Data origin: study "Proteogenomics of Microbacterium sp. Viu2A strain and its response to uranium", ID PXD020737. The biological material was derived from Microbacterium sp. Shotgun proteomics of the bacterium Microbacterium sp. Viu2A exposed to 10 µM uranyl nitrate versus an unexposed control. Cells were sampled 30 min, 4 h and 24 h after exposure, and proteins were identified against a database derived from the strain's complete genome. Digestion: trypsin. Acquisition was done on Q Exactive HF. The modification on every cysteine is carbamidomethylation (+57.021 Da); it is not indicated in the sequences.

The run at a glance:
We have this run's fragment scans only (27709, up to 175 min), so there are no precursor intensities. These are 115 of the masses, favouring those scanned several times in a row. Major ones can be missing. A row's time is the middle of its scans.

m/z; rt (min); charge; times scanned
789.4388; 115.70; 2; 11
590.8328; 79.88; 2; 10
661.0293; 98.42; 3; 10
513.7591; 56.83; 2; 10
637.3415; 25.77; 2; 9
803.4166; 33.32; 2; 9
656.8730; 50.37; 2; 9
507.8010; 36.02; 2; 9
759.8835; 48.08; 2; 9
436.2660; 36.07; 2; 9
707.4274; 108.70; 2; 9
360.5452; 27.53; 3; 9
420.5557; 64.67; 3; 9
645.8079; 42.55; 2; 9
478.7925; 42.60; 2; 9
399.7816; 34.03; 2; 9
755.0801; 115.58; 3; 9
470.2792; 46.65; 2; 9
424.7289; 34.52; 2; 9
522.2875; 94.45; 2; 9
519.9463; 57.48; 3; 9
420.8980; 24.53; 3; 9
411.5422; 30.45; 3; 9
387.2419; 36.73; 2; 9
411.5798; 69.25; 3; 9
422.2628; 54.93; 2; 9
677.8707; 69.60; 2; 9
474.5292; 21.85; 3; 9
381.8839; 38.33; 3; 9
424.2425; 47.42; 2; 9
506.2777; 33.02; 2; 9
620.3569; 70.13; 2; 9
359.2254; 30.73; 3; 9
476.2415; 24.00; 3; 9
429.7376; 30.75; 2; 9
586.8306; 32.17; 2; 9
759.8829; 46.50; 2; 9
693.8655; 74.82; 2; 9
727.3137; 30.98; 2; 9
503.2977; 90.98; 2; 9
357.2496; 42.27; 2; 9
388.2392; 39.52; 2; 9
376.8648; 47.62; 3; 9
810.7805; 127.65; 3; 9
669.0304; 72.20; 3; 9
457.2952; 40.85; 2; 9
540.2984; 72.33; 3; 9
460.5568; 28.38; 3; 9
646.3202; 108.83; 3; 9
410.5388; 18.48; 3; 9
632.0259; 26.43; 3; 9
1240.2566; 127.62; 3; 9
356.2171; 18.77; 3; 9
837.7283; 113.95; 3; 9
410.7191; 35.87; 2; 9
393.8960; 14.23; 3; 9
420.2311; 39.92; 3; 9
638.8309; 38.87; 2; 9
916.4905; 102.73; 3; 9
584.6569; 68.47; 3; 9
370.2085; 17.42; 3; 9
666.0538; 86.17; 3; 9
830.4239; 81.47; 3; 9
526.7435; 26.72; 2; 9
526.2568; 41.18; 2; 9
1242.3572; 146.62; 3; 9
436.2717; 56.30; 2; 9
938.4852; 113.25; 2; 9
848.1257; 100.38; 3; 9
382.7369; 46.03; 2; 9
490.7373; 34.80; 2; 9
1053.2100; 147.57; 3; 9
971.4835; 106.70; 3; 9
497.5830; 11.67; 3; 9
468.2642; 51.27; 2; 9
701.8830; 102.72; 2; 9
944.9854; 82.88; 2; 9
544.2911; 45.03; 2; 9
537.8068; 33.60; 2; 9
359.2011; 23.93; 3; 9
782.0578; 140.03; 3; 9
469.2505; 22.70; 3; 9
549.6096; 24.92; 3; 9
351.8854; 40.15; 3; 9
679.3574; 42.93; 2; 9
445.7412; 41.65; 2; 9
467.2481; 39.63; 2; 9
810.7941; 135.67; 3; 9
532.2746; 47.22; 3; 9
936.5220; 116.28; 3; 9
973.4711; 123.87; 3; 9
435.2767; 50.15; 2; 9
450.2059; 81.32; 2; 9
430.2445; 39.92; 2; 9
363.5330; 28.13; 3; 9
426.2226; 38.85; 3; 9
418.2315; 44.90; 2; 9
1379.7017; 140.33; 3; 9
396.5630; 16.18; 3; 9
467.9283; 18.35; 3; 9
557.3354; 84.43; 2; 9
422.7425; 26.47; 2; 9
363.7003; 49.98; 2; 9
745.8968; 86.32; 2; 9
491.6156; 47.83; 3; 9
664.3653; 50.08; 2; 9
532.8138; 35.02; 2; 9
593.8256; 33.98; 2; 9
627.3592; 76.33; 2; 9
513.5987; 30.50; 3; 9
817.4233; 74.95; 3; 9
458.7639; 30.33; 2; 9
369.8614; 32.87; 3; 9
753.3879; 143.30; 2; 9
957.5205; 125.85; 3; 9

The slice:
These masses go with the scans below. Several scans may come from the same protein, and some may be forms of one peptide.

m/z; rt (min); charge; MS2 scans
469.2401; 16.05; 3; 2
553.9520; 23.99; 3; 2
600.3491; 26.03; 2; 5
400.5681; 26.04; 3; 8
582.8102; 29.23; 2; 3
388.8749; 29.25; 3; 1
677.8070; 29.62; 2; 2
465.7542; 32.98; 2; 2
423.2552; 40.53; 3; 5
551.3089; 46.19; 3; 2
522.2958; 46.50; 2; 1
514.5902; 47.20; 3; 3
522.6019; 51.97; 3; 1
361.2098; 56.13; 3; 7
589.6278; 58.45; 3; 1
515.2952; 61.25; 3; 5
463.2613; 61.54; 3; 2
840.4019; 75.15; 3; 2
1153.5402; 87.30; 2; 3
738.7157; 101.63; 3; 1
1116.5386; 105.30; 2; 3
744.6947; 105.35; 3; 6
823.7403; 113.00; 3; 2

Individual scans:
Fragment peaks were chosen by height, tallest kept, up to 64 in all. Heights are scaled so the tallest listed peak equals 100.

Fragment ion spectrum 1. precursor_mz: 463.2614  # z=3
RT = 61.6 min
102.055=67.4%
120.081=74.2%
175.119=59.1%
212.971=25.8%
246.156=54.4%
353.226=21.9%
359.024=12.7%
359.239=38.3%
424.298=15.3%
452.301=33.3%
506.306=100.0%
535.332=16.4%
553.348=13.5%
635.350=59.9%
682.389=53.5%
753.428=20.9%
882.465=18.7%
Matched peaks:
m/z 175.119: y1 +R
m/z 246.156: y2 +A
m/z 359.239: y3 +L
m/z 506.306: y4 +F
m/z 635.350: y5 +E
m/z 353.226: b3 +RPV
m/z 452.301: b4 +V
m/z 553.348: b5 +T
m/z 682.389: b6 +E
m/z 753.428: b7 +A
m/z 882.465: b8 +E
m/z 535.332: b5-H2O
m/z 102.055: Imm-E
m/z 120.081: Imm-F
Proposed peptide: RPVVTEAEFLAR 0.99
Protein: Ribonuclease E (F6W70_09845, A0AAD3X5V5, Microbacterium maritypicum)

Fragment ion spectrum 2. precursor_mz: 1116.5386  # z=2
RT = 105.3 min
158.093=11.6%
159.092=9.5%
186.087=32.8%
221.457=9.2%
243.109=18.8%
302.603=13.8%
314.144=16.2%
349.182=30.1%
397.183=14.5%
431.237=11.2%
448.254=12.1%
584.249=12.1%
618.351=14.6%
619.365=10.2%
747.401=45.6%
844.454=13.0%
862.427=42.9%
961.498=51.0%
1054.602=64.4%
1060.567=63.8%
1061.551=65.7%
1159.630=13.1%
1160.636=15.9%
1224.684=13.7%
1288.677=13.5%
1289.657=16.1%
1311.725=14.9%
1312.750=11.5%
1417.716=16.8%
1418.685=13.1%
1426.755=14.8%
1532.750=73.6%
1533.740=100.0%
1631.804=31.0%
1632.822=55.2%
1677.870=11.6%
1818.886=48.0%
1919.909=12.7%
Matched peaks:
m/z 349.182: y3 +SSR
m/z 448.254: y4 +V
m/z 618.351: y6 +GL
m/z 747.401: y7 +E
m/z 862.427: y8 +D
m/z 961.498: y9 +V
m/z 1060.567: y10 +V
m/z 1159.630: y11 +V
m/z 1288.677: y12 +E
m/z 1417.716: y13 +E
m/z 1532.750: y14 +D
m/z 1631.804: y15 +V
m/z 186.087: b2 +NA
m/z 243.109: b3 +G
m/z 314.144: b4 +A
m/z 397.183: b5-H2O
m/z 584.249: b6-NH3
m/z 158.093: a2
m/z 159.092: Imm-W
m/z 1160.636: y11 13C
m/z 1533.740: y14 13C
Proposed peptide: NAGATWVDEEVVVDEGLVSSR 0.99
Protein: Type 1 glutamine amidotransferase (NMQ05_13820, A0ACD4B430, Microbacterium maritypicum)

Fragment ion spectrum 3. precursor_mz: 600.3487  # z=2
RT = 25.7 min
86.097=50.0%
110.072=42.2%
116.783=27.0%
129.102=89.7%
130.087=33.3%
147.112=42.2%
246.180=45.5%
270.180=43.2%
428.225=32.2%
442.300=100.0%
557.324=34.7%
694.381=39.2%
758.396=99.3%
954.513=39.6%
Matched peaks:
m/z 147.112: y1 +K
m/z 246.180: y2 +V
m/z 442.300: y4 +PV
m/z 557.324: y5 +D
m/z 694.381: y6 +H
m/z 270.180: b3 +GVI
m/z 758.396: b7
m/z 428.225: b8++ +P
m/z 954.513: b9 +V
m/z 130.087: y1-NH3
m/z 129.102: a2
m/z 86.097: Imm-L/I
m/z 110.072: Imm-H
Proposed peptide: GVIVHHDPVVK 0.99
Protein: Ribonuclease E (F6W70_09845, A0AAD3X5V5, Microbacterium maritypicum)

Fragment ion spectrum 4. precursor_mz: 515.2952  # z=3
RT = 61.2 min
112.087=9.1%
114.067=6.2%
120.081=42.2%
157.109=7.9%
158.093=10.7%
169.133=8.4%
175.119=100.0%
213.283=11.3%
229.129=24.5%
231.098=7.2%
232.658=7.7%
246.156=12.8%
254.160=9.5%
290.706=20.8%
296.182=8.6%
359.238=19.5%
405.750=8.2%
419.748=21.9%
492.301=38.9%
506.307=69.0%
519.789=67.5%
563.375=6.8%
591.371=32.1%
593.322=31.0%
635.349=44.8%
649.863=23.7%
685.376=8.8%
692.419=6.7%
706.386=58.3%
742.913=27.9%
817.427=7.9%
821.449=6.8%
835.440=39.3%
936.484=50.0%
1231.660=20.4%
Relative to scan 1, the neutral mass is about 156.10 Da heavier. The peaks in common include that scan's y1, y2, y3, y4 and y5.
Matched peaks:
m/z 175.119: y1 +R
m/z 246.156: y2 +A
m/z 359.238: y3 +L
m/z 506.307: y4 +F
m/z 635.349: y5 +E
m/z 706.386: y6 +A
m/z 835.440: y7 +E
m/z 936.484: y8 +T
m/z 1231.660: y11 +PVV
m/z 157.109: b2++ +RR
m/z 419.748: b7++
m/z 519.789: b9++ +AE
m/z 593.322: b10++ +F
m/z 649.863: b11++ +L
m/z 685.376: b12++ +A
m/z 158.093: y1-NH3
m/z 229.129: y2-NH3
m/z 817.427: y7-H2O
m/z 296.182: b2-NH3
m/z 492.301: b4-NH3
m/z 591.371: b5-NH3
m/z 692.419: b6-NH3
m/z 821.449: b7-NH3
m/z 231.098: int. TE
m/z 254.160: int. RP
m/z 112.087: Imm-R-NH3
m/z 120.081: Imm-F
Proposed peptide: RRPVVTEAEFLAR 0.99
Protein: Ribonuclease E (F6W70_09845, A0AAD3X5V5, Microbacterium maritypicum)

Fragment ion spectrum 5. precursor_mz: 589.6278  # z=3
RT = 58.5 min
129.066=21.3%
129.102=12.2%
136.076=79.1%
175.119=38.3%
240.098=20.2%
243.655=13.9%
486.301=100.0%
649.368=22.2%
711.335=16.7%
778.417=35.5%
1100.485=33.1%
Matched peaks:
m/z 175.119: y1 +R
m/z 486.301: y4 +PTL
m/z 243.655: y4++
m/z 649.368: y5 +Y
m/z 778.417: y6 +E
m/z 240.098: b2-H2O
m/z 711.335: b6-H2O
m/z 1100.485: b9-H2O
m/z 136.076: Imm-Y
Proposed peptide: EQLSRDPYEYPTLR 0.90
Protein: Thymidylate synthase (thyA, A0AAD3X4V3, Microbacterium maritypicum)

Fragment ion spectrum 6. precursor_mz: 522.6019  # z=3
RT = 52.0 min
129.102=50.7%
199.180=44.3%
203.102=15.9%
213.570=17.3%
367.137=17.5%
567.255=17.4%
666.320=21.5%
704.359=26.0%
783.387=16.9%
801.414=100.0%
Matched peaks:
m/z 704.359: y6
m/z 801.414: y7 +P
m/z 367.137: b4
m/z 567.255: b6 +VT
m/z 666.320: b7 +V
Proposed peptide: GGHDVTVVPTEDALR 0.90
Protein: Coenzyme A biosynthesis bifunctional protein CoaBC (coaBC, A0AAD3X4M1, Microbacterium maritypicum)

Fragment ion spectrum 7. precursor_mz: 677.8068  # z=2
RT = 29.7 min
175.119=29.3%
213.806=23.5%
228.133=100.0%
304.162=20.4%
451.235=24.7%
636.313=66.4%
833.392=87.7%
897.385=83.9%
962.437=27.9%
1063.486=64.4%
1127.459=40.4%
Matched peaks:
m/z 175.119: y1 +R
m/z 304.162: y2 +E
m/z 451.235: y3 +F
m/z 636.313: y5 +GQ
m/z 897.385: y7 +NM(ox)
m/z 1127.459: y9 +TE
m/z 228.133: b2 +IN
m/z 833.392: y7-CH4SO
m/z 962.437: y8-CH4SO
Proposed peptide: INTENM(ox)GQFER 0.99
Protein: Fe-S cluster assembly protein SufB (sufB, A0ACD4BAD8, Microbacterium maritypicum)

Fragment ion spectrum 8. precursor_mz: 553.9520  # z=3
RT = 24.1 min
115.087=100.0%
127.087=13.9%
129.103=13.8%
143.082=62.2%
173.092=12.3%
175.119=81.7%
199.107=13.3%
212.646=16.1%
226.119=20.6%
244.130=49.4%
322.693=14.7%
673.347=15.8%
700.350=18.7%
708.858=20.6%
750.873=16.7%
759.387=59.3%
Matched peaks:
m/z 175.119: y1 +R
m/z 322.693: y5++
m/z 673.347: y11++
m/z 708.858: y12++ +A
m/z 759.387: y13++ +T
m/z 143.082: b2 +AA
m/z 244.130: b3 +T
m/z 700.350: y12-NH3++
m/z 750.873: y13-NH3++
m/z 226.119: b3-H2O
m/z 115.087: a2
m/z 173.092: int. AT
Proposed peptide: AATAAESEREALRER 0.90
Protein: Chromosome segregation protein SMC (smc, A0ACD4B1L5, Microbacterium maritypicum)

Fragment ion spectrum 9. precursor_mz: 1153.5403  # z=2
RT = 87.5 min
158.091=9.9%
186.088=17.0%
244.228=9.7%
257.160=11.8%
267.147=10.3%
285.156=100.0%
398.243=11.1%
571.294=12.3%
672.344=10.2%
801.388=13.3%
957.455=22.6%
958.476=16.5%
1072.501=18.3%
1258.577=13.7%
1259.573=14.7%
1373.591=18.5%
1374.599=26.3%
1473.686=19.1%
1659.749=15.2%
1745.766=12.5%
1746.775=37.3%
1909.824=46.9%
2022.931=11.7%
Matched peaks:
m/z 571.294: y5
m/z 672.344: y6 +T
m/z 801.388: y7 +E
m/z 1072.501: y10 +DGV
m/z 1258.577: y11 +W
m/z 1373.591: y12 +D
m/z 1745.766: y16
m/z 186.088: b2 +NA
m/z 285.156: b3 +V
m/z 398.243: b4 +L
m/z 267.147: b3-H2O
m/z 158.091: a2
m/z 257.160: a3
m/z 1259.573: y11 13C
m/z 1374.599: y12 13C
Proposed peptide: NAVLYSGEVDWDGVETGNQPR 0.95
Protein: Ribonuclease E (F6W70_09845, A0AAD3X5V5, Microbacterium maritypicum)

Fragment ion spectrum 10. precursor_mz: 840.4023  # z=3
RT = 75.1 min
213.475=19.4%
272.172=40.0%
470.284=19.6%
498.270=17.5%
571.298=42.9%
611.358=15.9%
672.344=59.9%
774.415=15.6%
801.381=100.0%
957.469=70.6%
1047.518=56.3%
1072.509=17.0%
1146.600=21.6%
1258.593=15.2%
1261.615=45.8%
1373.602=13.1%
Compared with scan 9, the neutral mass is about 213.12 Da heavier. The peaks in common include that scan's y5, y6, y7, y10, y11 and y12. Shifted by that mass: that scan's b3 to 498.270 (b5 here), b4 to 611.358 (b6 here).
Matched peaks:
m/z 272.172: y2 +PR
m/z 571.298: y5 +GNQ
m/z 672.344: y6 +T
m/z 801.381: y7 +E
m/z 957.469: y9 +GV
m/z 1072.509: y10 +D
m/z 1258.593: y11 +W
m/z 1373.602: y12 +D
m/z 498.270: b5
m/z 611.358: b6 +L
m/z 774.415: b7 +Y
m/z 1047.518: b10 +SGE
m/z 1146.600: b11 +V
m/z 1261.615: b12 +D
m/z 470.284: a5
Proposed peptide: GRNAVLYSGEVDWDGVETGNQPR 0.98
Protein: Ribonuclease E (F6W70_09845, A0AAD3X5V5, Microbacterium maritypicum)

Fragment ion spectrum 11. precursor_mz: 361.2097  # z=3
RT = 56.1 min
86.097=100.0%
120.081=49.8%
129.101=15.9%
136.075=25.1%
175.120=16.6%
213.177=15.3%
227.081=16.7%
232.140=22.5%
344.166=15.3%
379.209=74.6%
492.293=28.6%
Matched peaks:
m/z 175.120: y1 +R
m/z 232.140: y2 +G
m/z 379.209: y3 +F
m/z 492.293: y4 +L
m/z 86.097: Imm-L/I
m/z 120.081: Imm-F
m/z 136.075: Imm-Y
Proposed peptide: LKGYQLFGR 0.99
Protein: Fe-S cluster assembly protein SufB (sufB, A0ACD4BAD8, Microbacterium maritypicum)

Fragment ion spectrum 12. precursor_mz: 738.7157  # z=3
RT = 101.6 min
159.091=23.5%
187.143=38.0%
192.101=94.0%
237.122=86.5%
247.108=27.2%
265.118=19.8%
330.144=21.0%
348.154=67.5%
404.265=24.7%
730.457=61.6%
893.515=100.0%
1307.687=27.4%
Matched peaks:
m/z 404.265: y3 +TKR
m/z 730.457: y6 +NLV
m/z 893.515: y7 +Y
m/z 1307.687: y11
m/z 265.118: b2 +YT
m/z 247.108: b2-H2O
m/z 348.154: b3-H2O
m/z 237.122: a2
m/z 159.091: Imm-W
Proposed peptide: YTTIQNWSNNVYNLVTKR 0.90
Protein: Fe-S cluster assembly protein SufB (sufB, A0ACD4BAD8, Microbacterium maritypicum)

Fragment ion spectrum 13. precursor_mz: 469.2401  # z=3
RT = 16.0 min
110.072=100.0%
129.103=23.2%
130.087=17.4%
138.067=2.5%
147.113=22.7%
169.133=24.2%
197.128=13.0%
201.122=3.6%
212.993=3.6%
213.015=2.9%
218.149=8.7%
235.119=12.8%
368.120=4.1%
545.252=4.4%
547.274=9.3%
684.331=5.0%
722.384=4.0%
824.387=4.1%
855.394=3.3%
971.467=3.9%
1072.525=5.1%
Matched peaks:
m/z 147.113: y1 +K
m/z 218.149: y2 +A
m/z 547.274: y5 +DDV
m/z 684.331: y6 +H
m/z 1072.525: y10
m/z 235.119: b2 +HP
m/z 722.384: b7
m/z 545.252: b10++ +HDD
m/z 129.103: y1-H2O
m/z 130.087: y1-NH3
m/z 201.122: y2-NH3
m/z 169.133: int. PV-CO
m/z 197.128: int. PV
m/z 368.120: int. HDD
m/z 110.072: Imm-H
Proposed peptide: HPVTTSVHDDVAK 0.99
Protein: Coenzyme A biosynthesis bifunctional protein CoaBC (coaBC, A0AAD3X4M1, Microbacterium maritypicum)

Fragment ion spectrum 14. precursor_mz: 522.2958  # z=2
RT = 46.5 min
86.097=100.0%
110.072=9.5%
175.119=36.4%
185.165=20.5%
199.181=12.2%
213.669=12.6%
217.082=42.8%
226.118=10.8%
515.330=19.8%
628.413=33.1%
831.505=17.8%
Matched peaks:
m/z 175.119: y1 +R
m/z 515.330: y5
m/z 628.413: y6 +L
m/z 217.082: b2 +TD
m/z 86.097: Imm-L/I
Proposed peptide: TDAQLVAAVR 0.90
Protein: Exo-alpha-(1->6)-L-arabinopyranosidase (MLI01_27100, A0A4Y4B7H8, Microbacterium maritypicum)

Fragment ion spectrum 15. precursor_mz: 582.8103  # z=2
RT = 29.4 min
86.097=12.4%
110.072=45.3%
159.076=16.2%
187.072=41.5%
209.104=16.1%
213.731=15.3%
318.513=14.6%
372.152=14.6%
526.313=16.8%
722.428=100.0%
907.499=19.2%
Matched peaks:
m/z 526.313: y4
m/z 722.428: y6 +PV
m/z 907.499: y9 +GGA
m/z 187.072: b2 +DA
m/z 372.152: b5 +AGG
m/z 159.076: a2
m/z 86.097: Imm-L/I
m/z 110.072: Imm-H
Proposed peptide: DAAGGAPVTLHR 0.90
Protein: PF03932 family protein CutC (cutC, A0AAD3X4G7, Microbacterium maritypicum)

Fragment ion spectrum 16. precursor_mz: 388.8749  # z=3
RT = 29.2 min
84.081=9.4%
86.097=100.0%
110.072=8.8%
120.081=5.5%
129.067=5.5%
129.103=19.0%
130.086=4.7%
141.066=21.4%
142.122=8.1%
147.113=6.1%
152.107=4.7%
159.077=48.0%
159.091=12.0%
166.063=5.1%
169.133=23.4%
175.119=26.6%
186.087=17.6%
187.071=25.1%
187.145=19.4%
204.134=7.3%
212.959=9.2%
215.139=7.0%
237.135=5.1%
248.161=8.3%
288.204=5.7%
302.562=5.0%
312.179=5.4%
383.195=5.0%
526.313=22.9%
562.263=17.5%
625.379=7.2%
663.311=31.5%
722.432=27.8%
The same neutral mass as scan 15, in a different charge state and at about the same time. Shared peaks include that scan's b2, y4 and y6.
Matched peaks:
m/z 175.119: y1 +R
m/z 312.179: y2 +H
m/z 526.313: y4 +TL
m/z 625.379: y5 +V
m/z 722.432: y6 +P
m/z 187.071: b2 +DA
m/z 159.077: a2
m/z 383.195: precursor-NH3+++
m/z 129.067: int. AG
m/z 186.087: int. AGG
m/z 187.145: int. TL-CO
m/z 215.139: int. TL
m/z 86.097: Imm-L/I
m/z 110.072: Imm-H
Proposed peptide: DAAGGAPVTLHR 0.99
Protein: PF03932 family protein CutC (cutC, A0AAD3X4G7, Microbacterium maritypicum)

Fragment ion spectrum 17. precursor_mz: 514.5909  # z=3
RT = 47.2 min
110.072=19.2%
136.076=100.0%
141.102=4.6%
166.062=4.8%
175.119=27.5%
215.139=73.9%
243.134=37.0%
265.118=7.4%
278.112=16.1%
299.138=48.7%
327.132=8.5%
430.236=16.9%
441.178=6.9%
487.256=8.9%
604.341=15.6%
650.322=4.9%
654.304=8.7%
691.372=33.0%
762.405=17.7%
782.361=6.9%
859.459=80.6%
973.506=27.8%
Matched peaks:
m/z 175.119: y1 +R
m/z 604.341: y5
m/z 691.372: y6 +S
m/z 762.405: y7 +A
m/z 859.459: y8 +P
m/z 430.236: y8++
m/z 973.506: y9 +N
m/z 487.256: y9++
m/z 650.322: y11++ +YY
m/z 243.134: b2 +LE
m/z 215.139: a2
m/z 278.112: int. YN
m/z 299.138: int. YY-CO
m/z 327.132: int. YY
m/z 441.178: int. YYN
m/z 136.076: Imm-Y
Proposed peptide: LEYYNPASSVKDR 0.99
Protein: Cysteine synthase A (cysK, A0ACD4B229, Microbacterium maritypicum)

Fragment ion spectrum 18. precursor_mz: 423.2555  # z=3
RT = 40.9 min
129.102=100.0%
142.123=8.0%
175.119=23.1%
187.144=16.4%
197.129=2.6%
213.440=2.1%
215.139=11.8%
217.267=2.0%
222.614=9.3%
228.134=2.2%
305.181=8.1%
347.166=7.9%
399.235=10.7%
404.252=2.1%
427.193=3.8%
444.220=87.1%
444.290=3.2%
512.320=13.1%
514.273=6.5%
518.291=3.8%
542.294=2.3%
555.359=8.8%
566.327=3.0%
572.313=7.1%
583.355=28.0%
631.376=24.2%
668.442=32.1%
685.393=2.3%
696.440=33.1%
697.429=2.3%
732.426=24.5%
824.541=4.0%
Matched peaks:
m/z 175.119: y1 +R
m/z 347.166: y3 +GD
m/z 444.220: y4 +P
m/z 222.614: y4++
m/z 572.313: y5 +K
m/z 685.393: y6 +L
m/z 399.235: b3 +RIE
m/z 512.320: b4 +L
m/z 583.355: b5 +A
m/z 696.440: b6 +L
m/z 824.541: b7 +K
m/z 427.193: y4-NH3
m/z 566.327: b5-NH3
m/z 555.359: a5
m/z 668.442: a6
Proposed peptide: RIELALKPGDR 0.99
Protein: Ribonuclease E (F6W70_09845, A0AAD3X5V5, Microbacterium maritypicum)

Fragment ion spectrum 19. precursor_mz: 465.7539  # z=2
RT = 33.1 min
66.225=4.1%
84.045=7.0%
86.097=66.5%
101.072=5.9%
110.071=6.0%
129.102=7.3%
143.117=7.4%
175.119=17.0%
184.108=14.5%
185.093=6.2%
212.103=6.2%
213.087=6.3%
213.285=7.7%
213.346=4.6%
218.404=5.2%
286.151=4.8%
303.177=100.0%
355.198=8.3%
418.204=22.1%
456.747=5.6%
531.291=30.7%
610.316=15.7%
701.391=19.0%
Matched peaks:
m/z 175.119: y1 +R
m/z 303.177: y2 +Q
m/z 418.204: y3 +D
m/z 531.291: y4 +L
m/z 701.391: y6 +GL
m/z 286.151: y2-NH3
m/z 212.103: b2-H2O
m/z 213.087: b2-NH3
m/z 610.316: b6-H2O
m/z 101.072: a1
m/z 456.747: precursor-H2O++
m/z 84.045: Imm-Q-NH3
m/z 86.097: Imm-L/I
Proposed peptide: QTGLLDQR 0.99
Protein: Probable cell division protein WhiA (whiA, A0A4Y4B8D2, Microbacterium maritypicum)

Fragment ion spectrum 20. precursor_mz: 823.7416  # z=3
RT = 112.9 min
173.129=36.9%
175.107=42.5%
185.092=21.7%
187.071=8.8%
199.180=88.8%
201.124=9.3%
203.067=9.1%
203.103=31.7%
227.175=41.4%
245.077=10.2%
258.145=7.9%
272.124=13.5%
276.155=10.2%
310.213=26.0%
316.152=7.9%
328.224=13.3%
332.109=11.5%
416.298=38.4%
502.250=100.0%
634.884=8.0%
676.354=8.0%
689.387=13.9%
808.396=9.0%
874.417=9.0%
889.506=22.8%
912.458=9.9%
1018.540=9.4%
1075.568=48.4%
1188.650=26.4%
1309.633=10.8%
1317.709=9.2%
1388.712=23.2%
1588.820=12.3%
Matched peaks:
m/z 416.298: y3 +LRK
m/z 689.387: y6 +TGD
m/z 889.506: y8 +SL
m/z 1018.540: y9 +E
m/z 1075.568: y10 +G
m/z 1188.650: y11 +L
m/z 1317.709: y12 +E
m/z 1388.712: y13 +A
m/z 1588.820: y15 +AE
m/z 203.103: b2 +TT
m/z 185.092: b2-H2O
m/z 272.124: b3-H2O
m/z 175.107: a2
m/z 173.129: int. LS-CO
m/z 187.071: int. GE
m/z 201.124: int. LS
m/z 203.067: int. SD
m/z 245.077: int. DE
m/z 332.109: int. SDE
Proposed peptide: TTSDELSFAEAELGESLTGDLRK 0.90
Protein: Uncharacterized protein (NMQ05_11275, A0ACD4B225, Microbacterium maritypicum)

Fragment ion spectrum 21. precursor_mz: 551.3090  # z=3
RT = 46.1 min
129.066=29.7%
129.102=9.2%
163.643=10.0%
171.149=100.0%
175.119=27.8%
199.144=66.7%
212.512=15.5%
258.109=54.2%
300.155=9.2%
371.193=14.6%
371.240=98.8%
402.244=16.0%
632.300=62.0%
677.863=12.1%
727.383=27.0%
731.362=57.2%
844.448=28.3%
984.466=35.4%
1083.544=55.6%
Matched peaks:
m/z 175.119: y1 +R
m/z 371.240: y3 +PV
m/z 677.863: y13++
m/z 199.144: b2 +VV
m/z 171.149: a2
m/z 129.066: int. AG
Proposed peptide: VVVSAGGTREPIDPVR 0.90
Protein: Coenzyme A biosynthesis bifunctional protein CoaBC (coaBC, A0AAD3X4M1, Microbacterium maritypicum)

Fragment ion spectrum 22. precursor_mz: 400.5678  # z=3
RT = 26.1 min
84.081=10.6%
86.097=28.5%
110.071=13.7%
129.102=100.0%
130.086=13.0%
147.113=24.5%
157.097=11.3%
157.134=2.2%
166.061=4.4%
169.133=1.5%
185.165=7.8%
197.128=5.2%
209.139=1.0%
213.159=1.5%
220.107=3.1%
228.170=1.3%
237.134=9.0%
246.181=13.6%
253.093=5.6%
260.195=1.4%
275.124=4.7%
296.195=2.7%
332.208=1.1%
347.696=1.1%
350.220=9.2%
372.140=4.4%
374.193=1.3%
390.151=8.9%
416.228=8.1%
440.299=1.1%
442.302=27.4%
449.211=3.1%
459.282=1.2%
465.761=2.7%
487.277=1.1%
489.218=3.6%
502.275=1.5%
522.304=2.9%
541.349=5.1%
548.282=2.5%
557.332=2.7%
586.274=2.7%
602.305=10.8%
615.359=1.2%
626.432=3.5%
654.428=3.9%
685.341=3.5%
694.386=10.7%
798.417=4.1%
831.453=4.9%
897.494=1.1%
The same neutral mass as scan 3, at another charge and at about the same time. Recurring here: scan 3's y1, y2, y4, y5 and y6.
Matched peaks:
m/z 147.113: y1 +K
m/z 246.181: y2 +V
m/z 442.302: y4 +PV
m/z 557.332: y5 +D
m/z 694.386: y6 +H
m/z 347.696: y6++
m/z 831.453: y7 +H
m/z 416.228: y7++
m/z 465.761: y8++ +V
m/z 522.304: y9++ +I
m/z 157.097: b2 +GV
m/z 130.086: y1-NH3
m/z 228.170: y2-H2O
m/z 129.102: a2
m/z 169.133: int. PV-CO
m/z 185.165: int. VI-CO
m/z 197.128: int. PV
m/z 209.139: int. VH-CO
m/z 213.159: int. VI
m/z 237.134: int. VH
m/z 253.093: int. HD
m/z 275.124: int. HH
m/z 296.195: int. PVV
m/z 350.220: int. IVH
m/z 374.193: int. VHH
m/z 390.151: int. HHD
m/z 449.211: int. HDPV
m/z 487.277: int. IVHH
m/z 489.218: int. VHHD
m/z 84.081: Imm-K-NH3
m/z 86.097: Imm-L/I
m/z 110.071: Imm-H
Proposed peptide: GVIVHHDPVVK 0.99
Protein: Ribonuclease E (F6W70_09845, A0AAD3X5V5, Microbacterium maritypicum)

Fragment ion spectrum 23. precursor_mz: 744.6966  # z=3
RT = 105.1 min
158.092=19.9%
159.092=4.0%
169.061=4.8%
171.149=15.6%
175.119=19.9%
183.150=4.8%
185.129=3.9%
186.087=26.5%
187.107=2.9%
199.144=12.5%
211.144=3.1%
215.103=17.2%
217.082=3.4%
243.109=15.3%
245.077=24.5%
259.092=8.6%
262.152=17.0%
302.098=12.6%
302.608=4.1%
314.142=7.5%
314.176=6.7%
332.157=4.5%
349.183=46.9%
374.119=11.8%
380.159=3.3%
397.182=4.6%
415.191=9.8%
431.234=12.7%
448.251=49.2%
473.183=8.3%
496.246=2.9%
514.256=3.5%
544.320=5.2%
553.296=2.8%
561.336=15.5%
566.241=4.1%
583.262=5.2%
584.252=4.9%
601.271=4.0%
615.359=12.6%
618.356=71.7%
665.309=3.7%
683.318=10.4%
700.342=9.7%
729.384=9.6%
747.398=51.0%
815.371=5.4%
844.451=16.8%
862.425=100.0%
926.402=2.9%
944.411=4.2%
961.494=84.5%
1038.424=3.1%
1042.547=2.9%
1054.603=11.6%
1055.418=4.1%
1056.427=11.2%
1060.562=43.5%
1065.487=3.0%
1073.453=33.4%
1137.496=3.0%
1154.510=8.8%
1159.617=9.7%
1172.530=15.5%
The same neutral mass as scan 2, at another charge and at about the same time. Shared peaks include that scan's b4, y3, y4, y6, y7, y8, y9 and y10.
Matched peaks:
m/z 175.119: y1 +R
m/z 262.152: y2 +S
m/z 349.183: y3 +S
m/z 448.251: y4 +V
m/z 561.336: y5 +L
m/z 618.356: y6 +G
m/z 747.398: y7 +E
m/z 862.425: y8 +D
m/z 961.494: y9 +V
m/z 1060.562: y10 +V
m/z 186.087: b2 +NA
m/z 243.109: b3 +G
m/z 314.142: b4 +A
m/z 415.191: b5 +T
m/z 601.271: b6 +W
m/z 700.342: b7 +V
m/z 815.371: b8 +D
m/z 944.411: b9 +E
m/z 1073.453: b10 +E
m/z 1172.530: b11 +V
m/z 332.157: y3-NH3
m/z 729.384: y7-H2O
m/z 1042.547: y10-H2O
m/z 169.061: b2-NH3
m/z 397.182: b5-H2O
m/z 583.262: b6-H2O
m/z 584.252: b6-NH3
m/z 683.318: b7-NH3
m/z 926.402: b9-H2O
m/z 1056.427: b10-NH3
m/z 1154.510: b11-H2O
m/z 158.092: a2
m/z 171.149: int. VV-CO
m/z 187.107: int. VS
m/z 199.144: int. VV
m/z 215.103: int. VD
m/z 217.082: int. DE-CO
m/z 245.077: int. DE
m/z 259.092: int. EE
m/z 302.098: int. DEG
m/z 374.119: int. DEE
m/z 159.092: Imm-W
Proposed peptide: NAGATWVDEEVVVDEGLVSSR 0.99
Protein: Type 1 glutamine amidotransferase (NMQ05_13820, A0ACD4B430, Microbacterium maritypicum)

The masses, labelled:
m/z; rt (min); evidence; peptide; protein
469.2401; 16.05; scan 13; HPVTTSVHDDVAK; coaBC
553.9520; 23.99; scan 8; AATAAESEREALRER; smc
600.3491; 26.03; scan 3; GVIVHHDPVVK; Ribonuclease E (A0AAD3X5V5)
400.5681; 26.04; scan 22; GVIVHHDPVVK; Ribonuclease E (A0AAD3X5V5)
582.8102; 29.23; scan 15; DAAGGAPVTLHR; cutC
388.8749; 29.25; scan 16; DAAGGAPVTLHR; cutC
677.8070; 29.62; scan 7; INTENM(ox)GQFER; sufB
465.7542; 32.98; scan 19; QTGLLDQR; whiA
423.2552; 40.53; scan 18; RIELALKPGDR; Ribonuclease E (A0AAD3X5V5)
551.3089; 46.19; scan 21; VVVSAGGTREPIDPVR; coaBC
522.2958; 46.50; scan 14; TDAQLVAAVR; Exo-alpha-(1->6)-L-arabinopyranosidase (A0A4Y4B7H8)
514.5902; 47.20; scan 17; LEYYNPASSVKDR; cysK
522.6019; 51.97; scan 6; GGHDVTVVPTEDALR; coaBC
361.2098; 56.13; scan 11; LKGYQLFGR; sufB
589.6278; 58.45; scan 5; EQLSRDPYEYPTLR; thyA
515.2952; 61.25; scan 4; RRPVVTEAEFLAR; Ribonuclease E (A0AAD3X5V5)
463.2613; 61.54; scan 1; RPVVTEAEFLAR; Ribonuclease E (A0AAD3X5V5)
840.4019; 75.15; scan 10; GRNAVLYSGEVDWDGVETGNQPR; Ribonuclease E (A0AAD3X5V5)
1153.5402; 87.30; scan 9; NAVLYSGEVDWDGVETGNQPR; Ribonuclease E (A0AAD3X5V5)
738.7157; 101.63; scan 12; YTTIQNWSNNVYNLVTKR; sufB
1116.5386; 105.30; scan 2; NAGATWVDEEVVVDEGLVSSR; Type 1 glutamine amidotransferase (A0ACD4B430)
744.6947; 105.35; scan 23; NAGATWVDEEVVVDEGLVSSR; Type 1 glutamine amidotransferase (A0ACD4B430)
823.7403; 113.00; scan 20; TTSDELSFAEAELGESLTGDLRK; Uncharacterized protein (A0ACD4B225)

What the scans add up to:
- Scans 1, 3, 4, 9, 10, 18 and 22: 6 peptides of Ribonuclease E (F6W70_09845, A0AAD3X5V5, Microbacterium maritypicum). These scans cover residues 269-281, 347-380 and 690-700 of its 864 residues.
- Scans 6, 13 and 21: 3 peptides of Coenzyme A biosynthesis bifunctional protein CoaBC (coaBC, A0AAD3X4M1, Microbacterium maritypicum). These scans cover residues 33-47, 60-72 and 190-205 of its 444 residues.
- Scans 7, 11 and 12: 3 peptides of Fe-S cluster assembly protein SufB (sufB, A0ACD4BAD8, Microbacterium maritypicum). These scans cover residues 58-66, 211-221 and 265-282 of its 472 residues.